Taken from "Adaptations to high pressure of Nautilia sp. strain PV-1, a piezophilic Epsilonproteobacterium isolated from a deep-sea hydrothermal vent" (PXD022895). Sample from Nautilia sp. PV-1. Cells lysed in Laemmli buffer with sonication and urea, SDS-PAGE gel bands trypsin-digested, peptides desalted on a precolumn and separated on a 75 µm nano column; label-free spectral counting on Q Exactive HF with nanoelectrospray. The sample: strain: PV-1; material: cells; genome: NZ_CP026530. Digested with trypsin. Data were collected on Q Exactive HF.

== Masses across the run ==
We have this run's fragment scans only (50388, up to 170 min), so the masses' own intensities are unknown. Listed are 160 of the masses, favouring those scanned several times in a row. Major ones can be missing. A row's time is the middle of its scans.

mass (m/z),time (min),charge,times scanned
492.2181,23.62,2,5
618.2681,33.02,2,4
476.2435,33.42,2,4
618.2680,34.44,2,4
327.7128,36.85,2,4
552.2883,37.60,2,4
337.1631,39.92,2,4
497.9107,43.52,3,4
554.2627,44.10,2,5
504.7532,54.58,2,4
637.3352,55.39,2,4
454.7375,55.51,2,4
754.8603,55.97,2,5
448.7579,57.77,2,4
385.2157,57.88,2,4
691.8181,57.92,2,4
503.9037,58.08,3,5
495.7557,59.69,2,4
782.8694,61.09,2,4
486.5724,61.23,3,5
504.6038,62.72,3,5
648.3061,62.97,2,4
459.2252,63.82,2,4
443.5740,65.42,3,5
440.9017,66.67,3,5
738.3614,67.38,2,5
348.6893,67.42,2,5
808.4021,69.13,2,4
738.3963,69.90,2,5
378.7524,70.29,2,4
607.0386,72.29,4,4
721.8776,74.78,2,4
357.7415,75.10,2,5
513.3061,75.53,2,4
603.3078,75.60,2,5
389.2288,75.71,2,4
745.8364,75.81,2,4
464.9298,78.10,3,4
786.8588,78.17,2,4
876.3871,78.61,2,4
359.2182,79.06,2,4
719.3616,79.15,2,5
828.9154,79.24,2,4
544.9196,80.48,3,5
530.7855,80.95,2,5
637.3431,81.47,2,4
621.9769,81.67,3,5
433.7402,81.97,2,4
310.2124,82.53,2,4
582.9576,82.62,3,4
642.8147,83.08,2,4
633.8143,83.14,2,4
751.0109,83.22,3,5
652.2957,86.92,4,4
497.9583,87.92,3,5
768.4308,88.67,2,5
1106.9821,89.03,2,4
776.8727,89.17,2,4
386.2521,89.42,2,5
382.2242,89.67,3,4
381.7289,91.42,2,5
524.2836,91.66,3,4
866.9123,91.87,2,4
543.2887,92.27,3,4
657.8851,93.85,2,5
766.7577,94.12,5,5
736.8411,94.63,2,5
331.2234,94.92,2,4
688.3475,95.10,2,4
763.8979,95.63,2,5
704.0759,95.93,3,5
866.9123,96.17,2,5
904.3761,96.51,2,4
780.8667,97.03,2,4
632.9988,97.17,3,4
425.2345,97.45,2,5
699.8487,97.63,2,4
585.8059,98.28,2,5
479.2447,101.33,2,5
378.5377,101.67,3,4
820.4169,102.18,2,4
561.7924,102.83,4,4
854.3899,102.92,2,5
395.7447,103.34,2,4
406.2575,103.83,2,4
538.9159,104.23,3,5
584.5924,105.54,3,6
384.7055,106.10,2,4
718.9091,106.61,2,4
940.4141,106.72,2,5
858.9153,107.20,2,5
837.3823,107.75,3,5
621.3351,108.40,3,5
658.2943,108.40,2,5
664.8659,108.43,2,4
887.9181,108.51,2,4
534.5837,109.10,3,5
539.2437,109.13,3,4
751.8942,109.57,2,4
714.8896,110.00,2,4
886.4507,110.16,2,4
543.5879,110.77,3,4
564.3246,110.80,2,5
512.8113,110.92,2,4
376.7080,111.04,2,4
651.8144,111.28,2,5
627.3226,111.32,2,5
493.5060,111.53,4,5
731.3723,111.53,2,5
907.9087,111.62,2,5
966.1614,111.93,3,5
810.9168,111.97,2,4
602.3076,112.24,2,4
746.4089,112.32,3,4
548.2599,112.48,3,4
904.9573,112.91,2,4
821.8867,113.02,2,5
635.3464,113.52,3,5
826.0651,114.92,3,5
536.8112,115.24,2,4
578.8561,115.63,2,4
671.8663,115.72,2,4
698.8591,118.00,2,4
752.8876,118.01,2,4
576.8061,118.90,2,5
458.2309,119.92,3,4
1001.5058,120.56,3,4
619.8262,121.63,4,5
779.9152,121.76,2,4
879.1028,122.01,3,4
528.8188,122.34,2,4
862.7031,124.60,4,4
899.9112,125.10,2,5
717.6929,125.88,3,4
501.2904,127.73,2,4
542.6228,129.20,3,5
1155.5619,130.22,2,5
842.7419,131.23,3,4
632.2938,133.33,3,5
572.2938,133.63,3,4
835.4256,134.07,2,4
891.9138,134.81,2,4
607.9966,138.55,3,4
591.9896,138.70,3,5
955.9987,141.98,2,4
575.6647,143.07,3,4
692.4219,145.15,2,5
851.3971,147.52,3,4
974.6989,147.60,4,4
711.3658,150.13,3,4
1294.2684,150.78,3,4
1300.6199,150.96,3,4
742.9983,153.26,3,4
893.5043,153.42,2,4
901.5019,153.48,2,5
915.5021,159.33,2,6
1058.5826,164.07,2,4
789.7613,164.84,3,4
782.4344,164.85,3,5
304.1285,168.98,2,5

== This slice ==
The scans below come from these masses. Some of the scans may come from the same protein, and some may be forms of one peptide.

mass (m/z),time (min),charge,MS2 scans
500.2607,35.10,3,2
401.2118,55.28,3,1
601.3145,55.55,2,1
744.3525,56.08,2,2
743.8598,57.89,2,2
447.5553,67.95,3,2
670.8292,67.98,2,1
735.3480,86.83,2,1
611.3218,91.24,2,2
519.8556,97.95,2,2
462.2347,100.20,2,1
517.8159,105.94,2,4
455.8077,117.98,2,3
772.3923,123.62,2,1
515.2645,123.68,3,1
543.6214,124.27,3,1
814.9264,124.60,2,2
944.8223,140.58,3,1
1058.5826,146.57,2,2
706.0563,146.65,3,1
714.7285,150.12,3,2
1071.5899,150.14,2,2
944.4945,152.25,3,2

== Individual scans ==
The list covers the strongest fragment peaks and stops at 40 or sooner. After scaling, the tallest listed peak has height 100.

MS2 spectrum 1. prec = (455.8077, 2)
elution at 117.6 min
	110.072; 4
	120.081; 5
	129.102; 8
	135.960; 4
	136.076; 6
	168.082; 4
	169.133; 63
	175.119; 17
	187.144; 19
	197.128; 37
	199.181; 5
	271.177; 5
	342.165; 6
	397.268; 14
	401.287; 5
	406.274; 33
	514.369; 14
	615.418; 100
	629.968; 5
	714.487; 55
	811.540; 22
Leading candidate: VPVTILLR
Estimated probability: 99%
Source protein: DNA-directed RNA polymerase subunit beta (rpoB, B9L7J6, Nautilia profundicola)
Fragment annotation:
169.133 → a2
175.119 → y1
197.128 → b2
271.177 → y2-17
397.268 → y7-18(2+)
401.287 → y3
406.274 → y7(2+)
514.369 → y4
615.418 → y5
714.487 → y6
811.540 → y7

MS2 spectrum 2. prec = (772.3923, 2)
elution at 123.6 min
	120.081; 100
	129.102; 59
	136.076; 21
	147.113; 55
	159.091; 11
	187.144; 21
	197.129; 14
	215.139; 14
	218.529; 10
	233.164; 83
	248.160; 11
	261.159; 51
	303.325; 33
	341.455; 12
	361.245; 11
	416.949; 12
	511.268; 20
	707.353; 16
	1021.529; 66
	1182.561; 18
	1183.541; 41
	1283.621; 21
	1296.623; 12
Leading candidate: LFFDPERYDLTK
Estimated probability: 90%
Source protein: DNA-directed RNA polymerase subunit beta (rpoB, B9L7J6, Nautilia profundicola)
Fragment annotation:
120.081 → imm(F)
129.102 → y1-18
136.076 → imm(Y)
147.113 → y1
187.144 → int LT-28
197.129 → int LT-18
215.139 → int LT
233.164 → a2
248.160 → y2
261.159 → b2
361.245 → y3
511.268 → y8(2+)
1021.529 → y8
1183.541 → b9
1283.621 → y10
1296.623 → b10

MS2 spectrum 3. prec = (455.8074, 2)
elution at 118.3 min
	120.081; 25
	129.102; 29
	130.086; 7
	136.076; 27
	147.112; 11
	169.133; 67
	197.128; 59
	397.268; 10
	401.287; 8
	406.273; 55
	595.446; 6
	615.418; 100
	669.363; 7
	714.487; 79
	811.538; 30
The same precursor as scan 1. Recurring here: that scan's b2, y3, y5, y6, y7 and y7(2+).
Leading candidate: VPVTILLR
Estimated probability: 99%
Source protein: DNA-directed RNA polymerase subunit beta (rpoB, B9L7J6, Nautilia profundicola)
Fragment annotation:
169.133 → a2
197.128 → b2
397.268 → y7-18(2+)
401.287 → y3
406.273 → y7(2+)
615.418 → y5
714.487 → y6
811.538 → y7

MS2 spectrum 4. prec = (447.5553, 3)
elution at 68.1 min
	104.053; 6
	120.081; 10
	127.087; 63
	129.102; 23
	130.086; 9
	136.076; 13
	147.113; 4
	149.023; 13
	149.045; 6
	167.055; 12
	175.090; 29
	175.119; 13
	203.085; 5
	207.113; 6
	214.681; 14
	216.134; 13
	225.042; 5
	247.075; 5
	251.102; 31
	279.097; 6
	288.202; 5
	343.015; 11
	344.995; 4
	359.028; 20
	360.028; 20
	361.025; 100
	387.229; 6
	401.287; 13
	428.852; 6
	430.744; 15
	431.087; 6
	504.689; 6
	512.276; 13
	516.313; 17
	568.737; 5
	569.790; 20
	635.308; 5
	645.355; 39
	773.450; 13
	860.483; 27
Leading candidate: AMDYSKEDILR
Estimated probability: 99%
Source protein: DNA-directed RNA polymerase subunit beta (rpoB, B9L7J6, Nautilia profundicola)
Fragment annotation:
104.053 → imm(M)
136.076 → imm(Y)
175.090 → a2
175.119 → y1
203.085 → b2
288.202 → y2
387.229 → y6(2+)
401.287 → y3
430.744 → y7(2+)
512.276 → y8(2+)
516.313 → y4
569.790 → y9(2+)
635.308 → y10(2+)
645.355 → y5
773.450 → y6
860.483 → y7

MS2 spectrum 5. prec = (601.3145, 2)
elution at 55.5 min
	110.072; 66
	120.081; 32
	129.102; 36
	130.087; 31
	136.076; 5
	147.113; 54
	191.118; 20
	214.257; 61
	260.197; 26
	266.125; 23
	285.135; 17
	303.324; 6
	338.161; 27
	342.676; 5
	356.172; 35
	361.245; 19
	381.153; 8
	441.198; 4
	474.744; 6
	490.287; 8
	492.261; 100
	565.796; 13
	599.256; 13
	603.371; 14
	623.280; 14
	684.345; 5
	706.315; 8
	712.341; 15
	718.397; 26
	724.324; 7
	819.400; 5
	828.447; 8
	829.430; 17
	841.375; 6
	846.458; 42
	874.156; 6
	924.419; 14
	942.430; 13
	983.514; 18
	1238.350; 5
Leading candidate: AFHQDIETLK
Estimated probability: 99%
Source protein: DNA-directed RNA polymerase subunit beta (rpoB, B9L7J6, Nautilia profundicola)
Fragment annotation:
110.072 → imm(H)
120.081 → imm(F)
129.102 → y1-18
130.087 → y1-17
147.113 → y1
191.118 → a2
260.197 → y2
266.125 → int HQ
285.135 → int FH
338.161 → b3-18
356.172 → b3
361.245 → y3
381.153 → int HQD
490.287 → y4
492.261 → y8(2+)
565.796 → y9(2+)
599.256 → b5
603.371 → y5
684.345 → a6
712.341 → b6
718.397 → y6
828.447 → y7-18
829.430 → y7-17
841.375 → b7
846.458 → y7
924.419 → b8-18
942.430 → b8
983.514 → y8

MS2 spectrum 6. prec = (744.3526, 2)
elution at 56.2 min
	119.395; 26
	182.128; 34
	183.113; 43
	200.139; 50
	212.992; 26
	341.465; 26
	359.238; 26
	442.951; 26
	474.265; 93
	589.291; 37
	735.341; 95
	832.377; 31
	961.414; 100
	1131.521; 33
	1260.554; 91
Leading candidate: QVEGIENEN[+0.9840]DLAR
Estimated probability: 98%
Source protein: DNA-directed RNA polymerase subunit beta (rpoB, B9L7J6, Nautilia profundicola)
Fragment annotation:
200.139 → a2
359.238 → y3
474.265 → y4
589.291 → y5
735.341 → prec-18(2+)
832.377 → y7
961.414 → y8
1131.521 → y10
1260.554 → y11

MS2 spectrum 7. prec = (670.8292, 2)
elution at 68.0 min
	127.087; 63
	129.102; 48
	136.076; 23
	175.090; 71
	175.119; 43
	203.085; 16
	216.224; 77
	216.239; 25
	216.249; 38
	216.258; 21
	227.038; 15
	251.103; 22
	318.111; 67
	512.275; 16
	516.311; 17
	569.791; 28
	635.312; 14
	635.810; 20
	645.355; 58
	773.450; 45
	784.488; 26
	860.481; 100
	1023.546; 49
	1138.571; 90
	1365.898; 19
The same neutral mass as scan 4, in a different charge state and at about the same time. The peaks in common include that scan's y1, y4, y5, y6, y7, y8(2+), y9(2+) and y10(2+).
Leading candidate: AMDYSKEDILR
Estimated probability: 99%
Source protein: DNA-directed RNA polymerase subunit beta (rpoB, B9L7J6, Nautilia profundicola)
Fragment annotation:
136.076 → imm(Y)
175.090 → a2
175.119 → y1
203.085 → b2
251.103 → int YS
318.111 → b3
512.275 → y8(2+)
516.311 → y4
569.791 → y9(2+)
635.312 → y10(2+)
635.810 → y10(2+) iso1
645.355 → y5
773.450 → y6
860.481 → y7
1023.546 → y8
1138.571 → y9

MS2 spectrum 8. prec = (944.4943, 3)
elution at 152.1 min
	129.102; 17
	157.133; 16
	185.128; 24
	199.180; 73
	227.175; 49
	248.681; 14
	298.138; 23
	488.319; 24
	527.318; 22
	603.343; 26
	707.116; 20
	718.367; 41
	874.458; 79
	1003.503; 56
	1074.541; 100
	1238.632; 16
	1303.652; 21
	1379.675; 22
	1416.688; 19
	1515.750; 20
Leading candidate: IIESQIEDFKIVNDLAEGVDDSILR
Estimated probability: 90%
Source protein: DNA-directed RNA polymerase subunit beta (rpoB, B9L7J6, Nautilia profundicola)
Fragment annotation:
157.133 → int LA-28
185.128 → int LA
199.180 → a2
227.175 → b2
488.319 → y4
603.343 → y5
718.367 → y6
874.458 → y8
1003.503 → y9
1074.541 → y10
1238.632 → y22(2+)
1416.688 → y13
1515.750 → y14

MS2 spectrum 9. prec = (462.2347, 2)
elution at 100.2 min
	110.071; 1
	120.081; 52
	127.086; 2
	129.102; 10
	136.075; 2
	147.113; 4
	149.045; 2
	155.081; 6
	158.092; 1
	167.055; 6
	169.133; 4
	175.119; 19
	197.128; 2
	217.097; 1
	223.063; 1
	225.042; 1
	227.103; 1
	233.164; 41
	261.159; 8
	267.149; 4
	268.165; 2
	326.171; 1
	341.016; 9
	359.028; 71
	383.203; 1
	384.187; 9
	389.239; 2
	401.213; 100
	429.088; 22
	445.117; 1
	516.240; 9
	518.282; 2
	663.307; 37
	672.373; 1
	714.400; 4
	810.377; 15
Against scan 2, this peptide measures about 620.32 Da lighter. Shared peaks include scan 2's b2. Shifted by that mass: that scan's y8 to 401.213 (y3 here), y10 to 663.307 (y5 here).
Leading candidate: LFFDPER
Estimated probability: 98%
Source protein: DNA-directed RNA polymerase subunit beta (rpoB, B9L7J6, Nautilia profundicola)
Fragment annotation:
120.081 → imm(F)
158.092 → y1-17
175.119 → y1
227.103 → int PE
233.164 → a2
261.159 → b2
383.203 → y3-18
384.187 → y3-17
401.213 → y3
516.240 → y4
663.307 → y5
810.377 → y6

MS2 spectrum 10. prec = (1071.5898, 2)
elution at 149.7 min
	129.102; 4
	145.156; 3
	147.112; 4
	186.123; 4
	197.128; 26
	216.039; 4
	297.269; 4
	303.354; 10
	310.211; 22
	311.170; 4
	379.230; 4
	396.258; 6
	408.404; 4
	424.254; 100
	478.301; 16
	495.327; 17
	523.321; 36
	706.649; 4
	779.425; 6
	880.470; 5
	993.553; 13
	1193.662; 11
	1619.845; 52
Leading candidate: [+26.0157]-LGLNVPDDVTVLTYQDIIK
Estimated probability: 90%
Source protein: DNA-directed RNA polymerase subunit beta (rpoB, B9L7J6, Nautilia profundicola)
Fragment annotation:
129.102 → y1-18
147.112 → y1
197.128 → b2
310.211 → b3
311.170 → int NVP
396.258 → a4
424.254 → b4
495.327 → a5
523.321 → b5
779.425 → y6
880.470 → y7
993.553 → y8
1193.662 → y10
1619.845 → y14

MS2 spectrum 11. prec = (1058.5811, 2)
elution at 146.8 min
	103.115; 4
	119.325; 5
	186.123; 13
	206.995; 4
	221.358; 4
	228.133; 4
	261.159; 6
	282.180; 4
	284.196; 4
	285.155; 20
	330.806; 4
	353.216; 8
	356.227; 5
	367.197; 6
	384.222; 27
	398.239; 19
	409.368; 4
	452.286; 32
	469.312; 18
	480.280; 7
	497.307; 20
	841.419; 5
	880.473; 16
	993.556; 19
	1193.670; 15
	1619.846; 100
Relative to scan 10, this peptide measures about 26.02 Da lighter. Shared peaks include that scan's y7, y8, y10 and y14. Moved by the same mass: scan 10's b3 to 284.196, b4 to 398.239, b5 to 497.307.
Leading candidate: LGLNVPDDVTVLTYQDIIK
Estimated probability: 90%
Source protein: DNA-directed RNA polymerase subunit beta (rpoB, B9L7J6, Nautilia profundicola)
Fragment annotation:
228.133 → int LN
284.196 → b3
285.155 → int GLN
384.222 → int GLNV
398.239 → b4
469.312 → a5
480.280 → b5-17
497.307 → b5
880.473 → y7
993.556 → y8
1193.670 → y10
1619.846 → y14

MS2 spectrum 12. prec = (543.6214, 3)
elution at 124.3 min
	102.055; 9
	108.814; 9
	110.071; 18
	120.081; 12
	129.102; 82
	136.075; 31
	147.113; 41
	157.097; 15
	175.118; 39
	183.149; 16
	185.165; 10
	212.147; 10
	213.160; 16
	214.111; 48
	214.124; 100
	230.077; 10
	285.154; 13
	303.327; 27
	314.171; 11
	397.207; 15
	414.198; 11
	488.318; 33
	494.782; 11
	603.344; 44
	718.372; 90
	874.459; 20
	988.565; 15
Compared with scan 8, the neutral mass is about 1202.62 Da lighter. The peaks in common include scan 8's y4, y5, y6 and y8.
Leading candidate: IVNDLAEGVDDSILR
Estimated probability: 90%
Source protein: DNA-directed RNA polymerase subunit beta (rpoB, B9L7J6, Nautilia profundicola)
Fragment annotation:
102.055 → imm(E)
175.118 → y1
185.165 → a2
213.160 → b2
314.171 → int LAE
414.198 → int NDLA
488.318 → y4
603.344 → y5
718.372 → y6
874.459 → y8

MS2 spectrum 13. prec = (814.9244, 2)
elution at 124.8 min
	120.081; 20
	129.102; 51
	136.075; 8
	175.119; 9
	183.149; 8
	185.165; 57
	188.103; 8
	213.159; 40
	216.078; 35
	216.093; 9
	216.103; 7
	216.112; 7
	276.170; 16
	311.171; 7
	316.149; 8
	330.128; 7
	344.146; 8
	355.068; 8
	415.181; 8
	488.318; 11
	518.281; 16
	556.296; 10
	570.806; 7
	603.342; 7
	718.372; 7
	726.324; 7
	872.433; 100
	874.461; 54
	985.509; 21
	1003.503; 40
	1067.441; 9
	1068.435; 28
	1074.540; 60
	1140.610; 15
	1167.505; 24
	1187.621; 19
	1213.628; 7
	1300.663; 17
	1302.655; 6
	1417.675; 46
Same neutral mass as scan 12, at another charge. The peaks in common include that scan's b2, y1, y4, y5, y6 and y8.
Leading candidate: IVNDLAEGVDDSILR
Estimated probability: 99%
Source protein: DNA-directed RNA polymerase subunit beta (rpoB, B9L7J6, Nautilia profundicola)
Fragment annotation:
175.119 → y1
185.165 → a2
213.159 → b2
316.149 → int DSI
330.128 → int VDD
488.318 → y4
603.342 → y5
718.372 → y6
874.461 → y8
1003.503 → y9
1074.540 → y10
1187.621 → y11
1302.655 → y12

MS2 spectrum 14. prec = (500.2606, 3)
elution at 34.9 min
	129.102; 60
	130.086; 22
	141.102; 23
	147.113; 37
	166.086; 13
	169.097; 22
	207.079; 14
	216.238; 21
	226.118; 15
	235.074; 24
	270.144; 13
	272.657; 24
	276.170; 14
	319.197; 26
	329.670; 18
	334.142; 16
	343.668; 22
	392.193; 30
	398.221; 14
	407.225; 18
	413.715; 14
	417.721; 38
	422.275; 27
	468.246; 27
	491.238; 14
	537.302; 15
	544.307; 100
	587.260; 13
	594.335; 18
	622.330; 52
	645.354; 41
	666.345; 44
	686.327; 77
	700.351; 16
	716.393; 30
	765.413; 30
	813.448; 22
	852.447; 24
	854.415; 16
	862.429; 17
Leading candidate: VM[+15.9949]RPGEPATPQTAK
Estimated probability: 98%
Source protein: DNA-directed RNA polymerase subunit beta (rpoB, B9L7J6, Nautilia profundicola)
Fragment annotation:
129.102 → y1-18
130.086 → y1-17
141.102 → int PA-28
147.113 → y1
169.097 → int PA
226.118 → int PQ
270.144 → b5-18(2+)
272.657 → y5(2+)
319.197 → y3
343.668 → b6(2+)
392.193 → b7(2+)
398.221 → y8-18(2+)
407.225 → y8(2+)
544.307 → y5
622.330 → b6-64
645.354 → y6
686.327 → b6
700.351 → y13(2+)
716.393 → y7
813.448 → y8
854.415 → b8
Likely co-fragmented peptide: M[+15.9949]SVEDFKK (2+), giving b2 235.074, b3 334.142, y3 422.275, y4 537.302, y5 666.345, y6 765.413, y7 852.447

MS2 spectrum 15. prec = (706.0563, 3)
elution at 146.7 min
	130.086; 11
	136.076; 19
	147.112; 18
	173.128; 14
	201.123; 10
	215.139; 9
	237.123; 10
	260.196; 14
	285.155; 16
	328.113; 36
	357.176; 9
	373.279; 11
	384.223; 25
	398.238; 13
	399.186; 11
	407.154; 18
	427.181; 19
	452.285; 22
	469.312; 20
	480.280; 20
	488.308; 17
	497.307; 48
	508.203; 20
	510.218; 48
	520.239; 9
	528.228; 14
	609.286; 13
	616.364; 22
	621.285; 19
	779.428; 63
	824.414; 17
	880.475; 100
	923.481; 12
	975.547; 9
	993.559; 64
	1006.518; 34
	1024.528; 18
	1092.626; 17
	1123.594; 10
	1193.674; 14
Same neutral mass as scan 11, at another charge and at about the same time. Recurring here: that scan's b4, b5, y7, y8 and y10.
Leading candidate: LGLNVPDDVTVLTYQDIIK
Estimated probability: 99%
Source protein: DNA-directed RNA polymerase subunit beta (rpoB, B9L7J6, Nautilia profundicola)
Fragment annotation:
130.086 → y1-17
136.076 → imm(Y)
147.112 → y1
173.128 → int VT-28
201.123 → int VT
215.139 → int LT
260.196 → y2
285.155 → int GLN
328.113 → int PDD
357.176 → int QDI
373.279 → y3
384.223 → int GLNV
398.238 → b4
407.154 → int YQD
427.181 → int VPDD
469.312 → a5
480.280 → b5-17
488.308 → y4
497.307 → b5
508.203 → int TYQD
520.239 → int YQDI
528.228 → int PDDVT
616.364 → y5
779.428 → y6
824.414 → b8
880.475 → y7
923.481 → b9
975.547 → y8-18
993.559 → y8
1006.518 → b10-18
1024.528 → b10
1092.626 → y9
1123.594 → b11
1193.674 → y10

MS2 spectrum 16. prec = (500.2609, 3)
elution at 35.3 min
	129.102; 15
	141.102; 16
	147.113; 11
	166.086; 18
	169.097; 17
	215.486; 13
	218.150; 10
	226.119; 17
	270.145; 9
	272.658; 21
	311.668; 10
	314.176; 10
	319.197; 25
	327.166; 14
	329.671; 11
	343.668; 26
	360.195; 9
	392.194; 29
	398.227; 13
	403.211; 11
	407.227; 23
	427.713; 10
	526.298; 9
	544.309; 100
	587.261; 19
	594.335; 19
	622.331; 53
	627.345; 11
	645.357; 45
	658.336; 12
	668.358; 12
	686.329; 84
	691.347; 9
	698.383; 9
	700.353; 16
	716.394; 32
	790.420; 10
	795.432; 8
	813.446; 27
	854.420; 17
The same precursor as scan 14 and at about the same time. Shared peaks include that scan's y3, y5, y5(2+), y6, y7, y8, y8(2+) and y13(2+).
Leading candidate: VM[+15.9949]RPGEPATPQTAK
Estimated probability: 99%
Source protein: DNA-directed RNA polymerase subunit beta (rpoB, B9L7J6, Nautilia profundicola)
Fragment annotation:
129.102 → y1-18
141.102 → int PA-28
147.113 → y1
169.097 → int PA
218.150 → y2
226.119 → int PQ
270.145 → b5-18(2+)
272.658 → y5(2+)
314.176 → y6-18(2+)
319.197 → y3
327.166 → int TPQ
343.668 → b6(2+)
392.194 → b7(2+)
403.211 → b3
407.227 → y8(2+)
427.713 → b8(2+)
526.298 → y5-18
544.309 → y5
622.331 → b6-64
627.345 → y6-18
645.357 → y6
658.336 → a6
668.358 → y13-64(2+)
686.329 → b6
691.347 → y13-18(2+)
698.383 → y7-18
700.353 → y13(2+)
716.394 → y7
790.420 → b8-64
795.432 → y8-18
813.446 → y8
854.420 → b8

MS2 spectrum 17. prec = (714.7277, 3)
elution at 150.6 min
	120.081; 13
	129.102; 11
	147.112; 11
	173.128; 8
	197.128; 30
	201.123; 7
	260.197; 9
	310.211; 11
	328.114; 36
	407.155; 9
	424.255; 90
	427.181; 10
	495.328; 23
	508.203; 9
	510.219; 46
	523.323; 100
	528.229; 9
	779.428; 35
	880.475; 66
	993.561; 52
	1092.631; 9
Same neutral mass as scan 10, at another charge. The peaks in common include that scan's b2, b3, b4, b5, y1, y6, y7 and y8.
Leading candidate: [+26.0157]-LGLNVPDDVTVLTYQDIIK
Estimated probability: 90%
Source protein: DNA-directed RNA polymerase subunit beta (rpoB, B9L7J6, Nautilia profundicola)
Fragment annotation:
129.102 → y1-18
147.112 → y1
173.128 → int VT-28
197.128 → b2
201.123 → int VT
260.197 → y2
310.211 → b3
328.114 → int PDD
407.155 → int YQD
424.255 → b4
427.181 → int VPDD
495.328 → a5
508.203 → int TYQD
523.323 → b5
528.229 → int PDDVT
779.428 → y6
880.475 → y7
993.561 → y8
1092.631 → y9

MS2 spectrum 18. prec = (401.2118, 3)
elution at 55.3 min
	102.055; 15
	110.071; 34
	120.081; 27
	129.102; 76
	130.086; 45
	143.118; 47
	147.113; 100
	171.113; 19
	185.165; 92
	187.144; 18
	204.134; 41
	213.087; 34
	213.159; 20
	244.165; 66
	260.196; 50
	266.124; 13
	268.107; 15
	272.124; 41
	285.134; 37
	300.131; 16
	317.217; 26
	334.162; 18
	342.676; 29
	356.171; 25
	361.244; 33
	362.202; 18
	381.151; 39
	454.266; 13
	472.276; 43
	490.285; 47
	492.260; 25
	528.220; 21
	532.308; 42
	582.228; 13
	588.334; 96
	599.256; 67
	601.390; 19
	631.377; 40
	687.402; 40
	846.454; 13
The same neutral mass as scan 5, at another charge and at about the same time. Shared peaks include scan 5's b3, b5, y1, y2, y3, y4, y7 and y8(2+).
Leading candidate: AFHQDIETLK
Estimated probability: 99%
Source protein: DNA-directed RNA polymerase subunit beta (rpoB, B9L7J6, Nautilia profundicola)
Fragment annotation:
102.055 → imm(E)
110.071 → imm(H)
120.081 → imm(F)
129.102 → y1-18
130.086 → y1-17
147.113 → y1
260.196 → y2
300.131 → b5(2+)
356.171 → b3
361.244 → y3
381.151 → int HQD
472.276 → y4-18
490.285 → y4
492.260 → y8(2+)
528.220 → int FHQD
582.228 → b5-17
599.256 → b5
846.454 → y7

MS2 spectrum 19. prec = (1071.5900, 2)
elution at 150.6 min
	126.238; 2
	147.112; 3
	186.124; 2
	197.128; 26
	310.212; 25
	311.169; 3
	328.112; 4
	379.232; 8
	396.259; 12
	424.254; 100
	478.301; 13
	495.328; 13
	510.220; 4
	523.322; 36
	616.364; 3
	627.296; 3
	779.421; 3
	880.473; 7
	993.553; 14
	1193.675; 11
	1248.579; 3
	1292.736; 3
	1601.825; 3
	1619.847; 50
The same precursor as scan 10. Shared peaks include that scan's b4, b5, y1, y6, y7, y8, y10 and y14.
Leading candidate: [+26.0157]-LGLNVPDDVTVLTYQDIIK
Estimated probability: 90%
Source protein: DNA-directed RNA polymerase subunit beta (rpoB, B9L7J6, Nautilia profundicola)
Fragment annotation:
147.112 → y1
197.128 → b2
310.212 → b3
311.169 → int NVP
328.112 → int PDD
396.259 → a4
424.254 → b4
495.328 → a5
523.322 → b5
616.364 → y5
627.296 → int PDDVTV
779.421 → y6
880.473 → y7
993.553 → y8
1193.675 → y10
1292.736 → y11
1601.825 → y14-18
1619.847 → y14

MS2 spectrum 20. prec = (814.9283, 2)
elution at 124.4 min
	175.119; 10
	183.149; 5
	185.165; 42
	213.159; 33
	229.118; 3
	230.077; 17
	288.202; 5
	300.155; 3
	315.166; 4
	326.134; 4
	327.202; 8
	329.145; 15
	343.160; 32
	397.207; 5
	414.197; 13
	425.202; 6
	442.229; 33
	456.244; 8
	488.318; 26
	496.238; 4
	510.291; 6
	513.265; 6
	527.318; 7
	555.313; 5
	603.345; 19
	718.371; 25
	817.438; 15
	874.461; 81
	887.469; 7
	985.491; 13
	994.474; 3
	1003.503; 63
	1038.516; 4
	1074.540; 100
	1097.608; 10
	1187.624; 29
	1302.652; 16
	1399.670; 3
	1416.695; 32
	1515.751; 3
Same neutral mass as scan 12, at another charge and at about the same time. The peaks in common include that scan's b2, y1, y4, y5, y6 and y8.
Leading candidate: IVNDLAEGVDDSILR
Estimated probability: 99%
Source protein: DNA-directed RNA polymerase subunit beta (rpoB, B9L7J6, Nautilia profundicola)
Fragment annotation:
175.119 → y1
185.165 → a2
213.159 → b2
229.118 → int DL
230.077 → int ND
288.202 → y2
300.155 → int DLA
327.202 → b3
329.145 → int VND
343.160 → int NDL
414.197 → int NDLA
425.202 → b4-17
442.229 → b4
488.318 → y4
527.318 → a5
555.313 → b5
603.345 → y5
718.371 → y6
817.438 → y7
874.461 → y8
985.491 → y9-18
1003.503 → y9
1074.540 → y10
1187.624 → y11
1302.652 → y12
1399.670 → y13-17
1416.695 → y13
1515.751 → y14

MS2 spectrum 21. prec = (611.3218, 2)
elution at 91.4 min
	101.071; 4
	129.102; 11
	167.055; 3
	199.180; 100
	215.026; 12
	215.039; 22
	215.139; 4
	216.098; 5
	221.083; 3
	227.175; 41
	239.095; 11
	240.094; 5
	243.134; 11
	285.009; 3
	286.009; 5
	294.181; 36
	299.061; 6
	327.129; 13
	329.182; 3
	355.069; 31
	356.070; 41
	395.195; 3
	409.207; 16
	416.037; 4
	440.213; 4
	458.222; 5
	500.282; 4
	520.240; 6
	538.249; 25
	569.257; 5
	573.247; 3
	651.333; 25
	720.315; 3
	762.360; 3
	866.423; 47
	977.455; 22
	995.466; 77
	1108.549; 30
Leading candidate: IIESQIEDFK
Estimated probability: 99%
Source protein: DNA-directed RNA polymerase subunit beta (rpoB, B9L7J6, Nautilia profundicola)
Fragment annotation:
101.071 → imm(Q)
129.102 → y1-18
199.180 → a2
215.139 → int IE-28
216.098 → int SQ
227.175 → b2
243.134 → int IE
294.181 → y2
329.182 → int SQI
409.207 → y3
458.222 → int IESQ
520.240 → y4-18
538.249 → y4
651.333 → y5
762.360 → y6-17
866.423 → y7
977.455 → y8-18
995.466 → y8
1108.549 → y9

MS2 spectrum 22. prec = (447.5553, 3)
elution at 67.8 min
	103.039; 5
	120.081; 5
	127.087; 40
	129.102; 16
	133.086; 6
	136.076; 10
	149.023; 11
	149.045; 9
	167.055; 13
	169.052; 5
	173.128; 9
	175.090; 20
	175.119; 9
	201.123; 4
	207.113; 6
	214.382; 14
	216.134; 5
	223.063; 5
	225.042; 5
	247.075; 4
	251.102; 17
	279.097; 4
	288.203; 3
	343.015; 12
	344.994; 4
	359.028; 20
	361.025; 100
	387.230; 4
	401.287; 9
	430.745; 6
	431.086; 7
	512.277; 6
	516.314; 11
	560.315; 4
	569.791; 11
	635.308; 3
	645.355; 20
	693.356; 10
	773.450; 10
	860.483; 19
Same precursor as scan 4 and at about the same time. Shared peaks include scan 4's y5, y6, y6(2+), y7, y7(2+), y8(2+), y9(2+) and y10(2+).
Leading candidate: AMDYSKEDILR
Estimated probability: 99%
Source protein: DNA-directed RNA polymerase subunit beta (rpoB, B9L7J6, Nautilia profundicola)
Fragment annotation:
136.076 → imm(Y)
175.090 → a2
175.119 → y1
288.203 → y2
387.230 → y6(2+)
401.287 → y3
430.745 → y7(2+)
512.277 → y8(2+)
516.314 → y4
569.791 → y9(2+)
635.308 → y10(2+)
645.355 → y5
773.450 → y6
860.483 → y7

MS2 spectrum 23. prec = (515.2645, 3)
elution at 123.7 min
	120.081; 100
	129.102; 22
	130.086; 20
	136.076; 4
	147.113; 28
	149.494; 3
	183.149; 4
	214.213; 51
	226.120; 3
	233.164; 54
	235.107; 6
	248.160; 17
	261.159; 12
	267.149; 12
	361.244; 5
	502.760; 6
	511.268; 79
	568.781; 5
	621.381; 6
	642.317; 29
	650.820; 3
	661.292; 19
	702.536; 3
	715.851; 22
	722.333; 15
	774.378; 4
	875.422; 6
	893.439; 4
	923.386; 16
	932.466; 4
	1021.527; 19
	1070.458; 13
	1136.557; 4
The same neutral mass as scan 2, in a different charge state and at about the same time. The peaks in common include that scan's b2, y1, y2, y3, y8 and y8(2+).
Leading candidate: LFFDPERYDLTK
Estimated probability: 99%
Source protein: DNA-directed RNA polymerase subunit beta (rpoB, B9L7J6, Nautilia profundicola)
Fragment annotation:
120.081 → imm(F)
129.102 → y1-18
130.086 → y1-17
136.076 → imm(Y)
147.113 → y1
233.164 → a2
248.160 → y2
261.159 → b2
361.244 → y3
502.760 → y8-17(2+)
511.268 → y8(2+)
568.781 → y9(2+)
642.317 → y10(2+)
661.292 → int PERYD
715.851 → y11(2+)
774.378 → int PERYDL
1021.527 → y8
1136.557 → y9

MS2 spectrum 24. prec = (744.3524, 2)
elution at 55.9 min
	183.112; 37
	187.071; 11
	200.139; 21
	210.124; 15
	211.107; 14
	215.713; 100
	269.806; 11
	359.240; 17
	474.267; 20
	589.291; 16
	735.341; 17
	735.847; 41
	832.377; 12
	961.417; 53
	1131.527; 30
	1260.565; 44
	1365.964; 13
Same precursor as scan 6 and at about the same time. The peaks in common include scan 6's y3, y4, y5, y7, y8, y10 and y11.
Leading candidate: QVEGIENEN[+0.9840]DLAR
Estimated probability: 98%
Source protein: DNA-directed RNA polymerase subunit beta (rpoB, B9L7J6, Nautilia profundicola)
Fragment annotation:
187.071 → int EG
200.139 → a2
210.124 → b2-18
211.107 → b2-17
359.240 → y3
474.267 → y4
589.291 → y5
735.341 → prec-18(2+)
832.377 → y7
961.417 → y8
1131.527 → y10
1260.565 → y11

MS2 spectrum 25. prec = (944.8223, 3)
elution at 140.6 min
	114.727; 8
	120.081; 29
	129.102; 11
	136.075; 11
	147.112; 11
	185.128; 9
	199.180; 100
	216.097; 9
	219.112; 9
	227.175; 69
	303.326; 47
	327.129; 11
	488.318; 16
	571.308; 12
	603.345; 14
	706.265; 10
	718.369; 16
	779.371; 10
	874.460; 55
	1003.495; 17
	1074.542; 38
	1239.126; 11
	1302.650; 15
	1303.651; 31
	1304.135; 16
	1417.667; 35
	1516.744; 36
Compared with scan 8, this peptide measures about 0.98 Da heavier. Recurring here: that scan's b2, y4, y5, y6, y8, y9 and y10. Moved by the same mass, divided by the ion's charge: that scan's y13 to 1417.667, y14 to 1516.744, y22(2+) to 1239.126.
Leading candidate: IIESQIEDFKIVN[+0.9840]DLAEGVDDSILR
Estimated probability: 99%
Source protein: DNA-directed RNA polymerase subunit beta (rpoB, B9L7J6, Nautilia profundicola)
Fragment annotation:
120.081 → imm(F)
185.128 → int LA
199.180 → a2
216.097 → int SQ
227.175 → b2
488.318 → y4
571.308 → b5
603.345 → y5
718.369 → y6
874.460 → y8
1003.495 → y9
1074.542 → y10
1239.126 → y22(2+)
1302.650 → y12
1303.651 → y23(2+)
1417.667 → y13
1516.744 → y14

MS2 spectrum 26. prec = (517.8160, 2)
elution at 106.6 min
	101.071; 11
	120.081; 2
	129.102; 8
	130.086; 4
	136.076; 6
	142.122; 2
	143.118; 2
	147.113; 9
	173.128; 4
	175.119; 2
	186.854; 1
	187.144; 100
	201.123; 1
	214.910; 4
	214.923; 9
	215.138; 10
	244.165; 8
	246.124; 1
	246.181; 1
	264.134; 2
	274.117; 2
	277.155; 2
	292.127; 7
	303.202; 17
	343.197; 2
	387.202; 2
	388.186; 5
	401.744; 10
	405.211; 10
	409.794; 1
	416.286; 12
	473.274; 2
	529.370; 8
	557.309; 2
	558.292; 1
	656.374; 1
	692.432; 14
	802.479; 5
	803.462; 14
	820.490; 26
Leading candidate: TIQYLIGVK
Estimated probability: 99%
Source protein: DNA-directed RNA polymerase subunit beta (rpoB, B9L7J6, Nautilia profundicola)
Fragment annotation:
101.071 → imm(Q)
129.102 → y1-18
130.086 → y1-17
136.076 → imm(Y)
147.113 → y1
187.144 → a2
215.138 → b2
246.181 → y2
264.134 → int QY-28
277.155 → int YL
292.127 → int QY
303.202 → y3
343.197 → b3
405.211 → int IQY
416.286 → y4
529.370 → y5
692.432 → y6
803.462 → y7-17
820.490 → y7

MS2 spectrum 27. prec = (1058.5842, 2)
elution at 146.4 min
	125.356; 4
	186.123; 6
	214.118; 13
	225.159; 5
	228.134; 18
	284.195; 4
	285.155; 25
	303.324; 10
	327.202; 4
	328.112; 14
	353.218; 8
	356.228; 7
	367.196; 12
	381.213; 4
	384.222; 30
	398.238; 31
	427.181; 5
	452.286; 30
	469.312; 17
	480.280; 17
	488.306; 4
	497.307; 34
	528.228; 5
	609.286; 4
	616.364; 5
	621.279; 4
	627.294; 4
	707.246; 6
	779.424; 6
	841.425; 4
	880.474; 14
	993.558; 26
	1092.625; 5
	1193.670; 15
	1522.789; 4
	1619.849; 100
Same precursor as scan 11 and at about the same time. Shared peaks include scan 11's b3, b4, b5, y7, y8, y10 and y14.
Leading candidate: LGLNVPDDVTVLTYQDIIK
Estimated probability: 99%
Source protein: DNA-directed RNA polymerase subunit beta (rpoB, B9L7J6, Nautilia profundicola)
Fragment annotation:
186.123 → int NV-28
214.118 → int NV
228.134 → int LN
284.195 → b3
285.155 → int GLN
327.202 → int LNV
328.112 → int PDD
381.213 → b4-17
384.222 → int GLNV
398.238 → b4
427.181 → int VPDD
469.312 → a5
480.280 → b5-17
488.306 → y4
497.307 → b5
528.228 → int PDDVT
616.364 → y5
627.294 → int PDDVTV
779.424 → y6
880.474 → y7
993.558 → y8
1092.625 → y9
1193.670 → y10
1522.789 → y13
1619.849 → y14

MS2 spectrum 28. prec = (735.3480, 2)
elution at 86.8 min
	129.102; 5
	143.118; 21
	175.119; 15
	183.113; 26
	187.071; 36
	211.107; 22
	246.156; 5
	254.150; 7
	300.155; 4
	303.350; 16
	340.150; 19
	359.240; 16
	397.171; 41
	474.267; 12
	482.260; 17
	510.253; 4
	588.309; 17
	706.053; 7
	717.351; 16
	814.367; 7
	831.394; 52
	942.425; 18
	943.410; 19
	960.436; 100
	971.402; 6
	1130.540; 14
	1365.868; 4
Leading candidate: [-17.0265]-QVEGIENENDLAR
Estimated probability: 99%
Source protein: DNA-directed RNA polymerase subunit beta (rpoB, B9L7J6, Nautilia profundicola)
Fragment annotation:
175.119 → y1
183.113 → a2
187.071 → int EG
211.107 → b2
246.156 → y2
300.155 → int EGI
340.150 → b3
359.240 → y3
397.171 → b4
474.267 → y4
482.260 → a5
510.253 → b5
588.309 → y5
717.351 → y6
814.367 → y7-17
831.394 → y7
942.425 → y8-18
943.410 → y8-17
960.436 → y8
1130.540 → y10

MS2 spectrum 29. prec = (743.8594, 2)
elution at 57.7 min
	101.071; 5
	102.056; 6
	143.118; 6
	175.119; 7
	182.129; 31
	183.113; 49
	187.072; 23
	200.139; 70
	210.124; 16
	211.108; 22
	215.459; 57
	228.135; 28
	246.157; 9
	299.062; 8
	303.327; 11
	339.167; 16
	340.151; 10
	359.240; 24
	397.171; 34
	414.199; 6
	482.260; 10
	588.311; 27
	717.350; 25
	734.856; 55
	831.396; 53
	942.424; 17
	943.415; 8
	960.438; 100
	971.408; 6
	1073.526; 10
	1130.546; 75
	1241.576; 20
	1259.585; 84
Compared with scan 24, this peptide measures about 0.99 Da lighter. The peaks in common include scan 24's y3. Moved by the same mass: scan 24's y5 to 588.311, y7 to 831.396, y8 to 960.438, y10 to 1130.546, y11 to 1259.585.
Leading candidate: QVEGIENENDLAR
Estimated probability: 99%
Source protein: DNA-directed RNA polymerase subunit beta (rpoB, B9L7J6, Nautilia profundicola)
Fragment annotation:
101.071 → a1
102.056 → imm(E)
175.119 → y1
187.072 → int EG
200.139 → a2
210.124 → b2-18
211.108 → b2-17
228.135 → b2
246.157 → y2
339.167 → b3-18
340.151 → b3-17
359.240 → y3
397.171 → b4-17
414.199 → b4
588.311 → y5
717.350 → y6
734.856 → prec-18(2+)
831.396 → y7
942.424 → y8-18
943.415 → y8-17
960.438 → y8
1073.526 → y9
1130.546 → y10
1241.576 → b11
1259.585 → y11

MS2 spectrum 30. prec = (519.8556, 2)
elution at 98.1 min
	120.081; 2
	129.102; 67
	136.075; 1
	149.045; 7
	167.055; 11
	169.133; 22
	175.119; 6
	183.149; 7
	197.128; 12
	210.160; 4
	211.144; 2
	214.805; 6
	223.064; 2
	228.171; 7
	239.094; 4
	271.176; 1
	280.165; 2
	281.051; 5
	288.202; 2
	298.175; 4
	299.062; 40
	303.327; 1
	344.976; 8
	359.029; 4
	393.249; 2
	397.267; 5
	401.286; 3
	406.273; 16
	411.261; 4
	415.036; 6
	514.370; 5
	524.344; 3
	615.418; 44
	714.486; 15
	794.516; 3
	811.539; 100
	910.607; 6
Against scan 1, the neutral mass is about 128.10 Da heavier. The peaks in common include scan 1's y1, y3, y4, y5, y6, y7 and y7(2+).
Leading candidate: KVPVTILLR
Estimated probability: 99%
Source protein: DNA-directed RNA polymerase subunit beta (rpoB, B9L7J6, Nautilia profundicola)
Fragment annotation:
169.133 → int VP-28
175.119 → y1
197.128 → int VP
210.160 → b2-18
211.144 → b2-17
228.171 → b2
271.176 → y2-17
280.165 → int PVT-18
288.202 → y2
298.175 → int PVT
397.267 → y7-18(2+)
401.286 → y3
406.273 → y7(2+)
411.261 → int PVTI
514.370 → y4
524.344 → int PVTIL
615.418 → y5
714.486 → y6
794.516 → y7-17
811.539 → y7
910.607 → y8

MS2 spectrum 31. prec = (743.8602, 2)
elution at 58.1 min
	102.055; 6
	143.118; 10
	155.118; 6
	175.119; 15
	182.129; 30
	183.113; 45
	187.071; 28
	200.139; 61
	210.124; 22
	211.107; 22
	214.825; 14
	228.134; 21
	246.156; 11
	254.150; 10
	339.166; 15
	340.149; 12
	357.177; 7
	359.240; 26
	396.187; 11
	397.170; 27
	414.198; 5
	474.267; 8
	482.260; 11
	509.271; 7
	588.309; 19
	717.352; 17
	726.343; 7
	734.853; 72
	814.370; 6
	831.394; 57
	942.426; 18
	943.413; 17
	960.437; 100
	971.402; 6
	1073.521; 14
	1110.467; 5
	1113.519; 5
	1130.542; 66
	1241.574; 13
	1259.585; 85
The same precursor as scan 29 and at about the same time. The peaks in common include scan 29's y3, y5, y6, y7, y8, y9, y10 and y11.
Leading candidate: QVEGIENENDLAR
Estimated probability: 99%
Source protein: DNA-directed RNA polymerase subunit beta (rpoB, B9L7J6, Nautilia profundicola)
Fragment annotation:
102.055 → imm(E)
175.119 → y1
187.071 → int EG
200.139 → a2
210.124 → b2-18
211.107 → b2-17
228.134 → b2
246.156 → y2
339.166 → b3-18
340.149 → b3-17
357.177 → b3
359.240 → y3
396.187 → b4-18
397.170 → b4-17
414.198 → b4
474.267 → y4
509.271 → b5-18
588.309 → y5
717.352 → y6
734.853 → prec-18(2+)
814.370 → y7-17
831.394 → y7
942.426 → y8-18
943.413 → y8-17
960.437 → y8
1073.521 → y9
1110.467 → b10-18
1113.519 → y10-17
1130.542 → y10
1241.574 → b11
1259.585 → y11

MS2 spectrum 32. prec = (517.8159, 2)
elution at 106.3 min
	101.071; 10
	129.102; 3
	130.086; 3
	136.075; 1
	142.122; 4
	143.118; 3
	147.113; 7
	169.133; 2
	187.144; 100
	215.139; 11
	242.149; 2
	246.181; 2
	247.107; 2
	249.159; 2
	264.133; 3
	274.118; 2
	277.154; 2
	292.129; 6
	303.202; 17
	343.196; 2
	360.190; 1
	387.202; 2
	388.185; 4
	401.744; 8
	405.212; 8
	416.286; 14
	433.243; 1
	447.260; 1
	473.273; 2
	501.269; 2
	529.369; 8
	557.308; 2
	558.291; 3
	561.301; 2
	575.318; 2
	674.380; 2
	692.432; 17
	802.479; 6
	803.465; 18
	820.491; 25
The same precursor as scan 26 and at about the same time. Shared peaks include that scan's b3, y1, y2, y3, y4, y5, y6 and y7.
Leading candidate: TIQYLIGVK
Estimated probability: 99%
Source protein: DNA-directed RNA polymerase subunit beta (rpoB, B9L7J6, Nautilia profundicola)
Fragment annotation:
101.071 → imm(Q)
129.102 → y1-18
130.086 → y1-17
136.075 → imm(Y)
147.113 → y1
187.144 → a2
215.139 → b2
242.149 → int IQ
246.181 → y2
249.159 → int YL-28
264.133 → int QY-28
277.154 → int YL
292.129 → int QY
303.202 → y3
343.196 → b3
405.212 → int IQY
416.286 → y4
447.260 → int YLIG
529.369 → y5
692.432 → y6
803.465 → y7-17
820.491 → y7

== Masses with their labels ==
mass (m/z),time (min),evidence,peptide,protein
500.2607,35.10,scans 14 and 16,VM[+15.9949]RPGEPATPQTAK,rpoB
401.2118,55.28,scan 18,AFHQDIETLK,rpoB
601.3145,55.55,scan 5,AFHQDIETLK,rpoB
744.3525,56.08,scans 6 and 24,QVEGIENEN[+0.9840]DLAR,rpoB
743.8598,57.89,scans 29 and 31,QVEGIENENDLAR,rpoB
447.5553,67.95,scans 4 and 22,AMDYSKEDILR,rpoB
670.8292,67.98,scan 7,AMDYSKEDILR,rpoB
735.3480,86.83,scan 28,[-17.0265]-QVEGIENENDLAR,rpoB
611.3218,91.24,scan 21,IIESQIEDFK,rpoB
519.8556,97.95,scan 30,KVPVTILLR,rpoB
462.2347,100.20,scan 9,LFFDPER,rpoB
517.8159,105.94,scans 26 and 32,TIQYLIGVK,rpoB
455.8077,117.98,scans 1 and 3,VPVTILLR,rpoB
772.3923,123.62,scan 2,LFFDPERYDLTK,rpoB
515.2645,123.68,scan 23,LFFDPERYDLTK,rpoB
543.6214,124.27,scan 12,IVNDLAEGVDDSILR,rpoB
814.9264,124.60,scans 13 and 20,IVNDLAEGVDDSILR,rpoB
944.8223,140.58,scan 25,IIESQIEDFKIVN[+0.9840]DLAEGVDDSILR,rpoB
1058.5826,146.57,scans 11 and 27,LGLNVPDDVTVLTYQDIIK,rpoB
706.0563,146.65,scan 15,LGLNVPDDVTVLTYQDIIK,rpoB
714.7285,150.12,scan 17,[+26.0157]-LGLNVPDDVTVLTYQDIIK,rpoB
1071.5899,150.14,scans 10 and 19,[+26.0157]-LGLNVPDDVTVLTYQDIIK,rpoB
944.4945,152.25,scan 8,IIESQIEDFKIVNDLAEGVDDSILR,rpoB

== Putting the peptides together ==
- Scans 1, 2, 3, 4, 5, 6, 7, 8, 9, 10, 11, 12, 13, 14, 15, 16, 17, 18, 19, 20, 21, 22, 23, 24, 25, 26, 27, 28, 29, 30, 31 and 32: 13 peptides of DNA-directed RNA polymerase subunit beta (rpoB, B9L7J6, Nautilia profundicola). These scans cover residues 204-223, 324-358, 362-374, 380-393, 399-410 and 420-447 of its 1379 residues.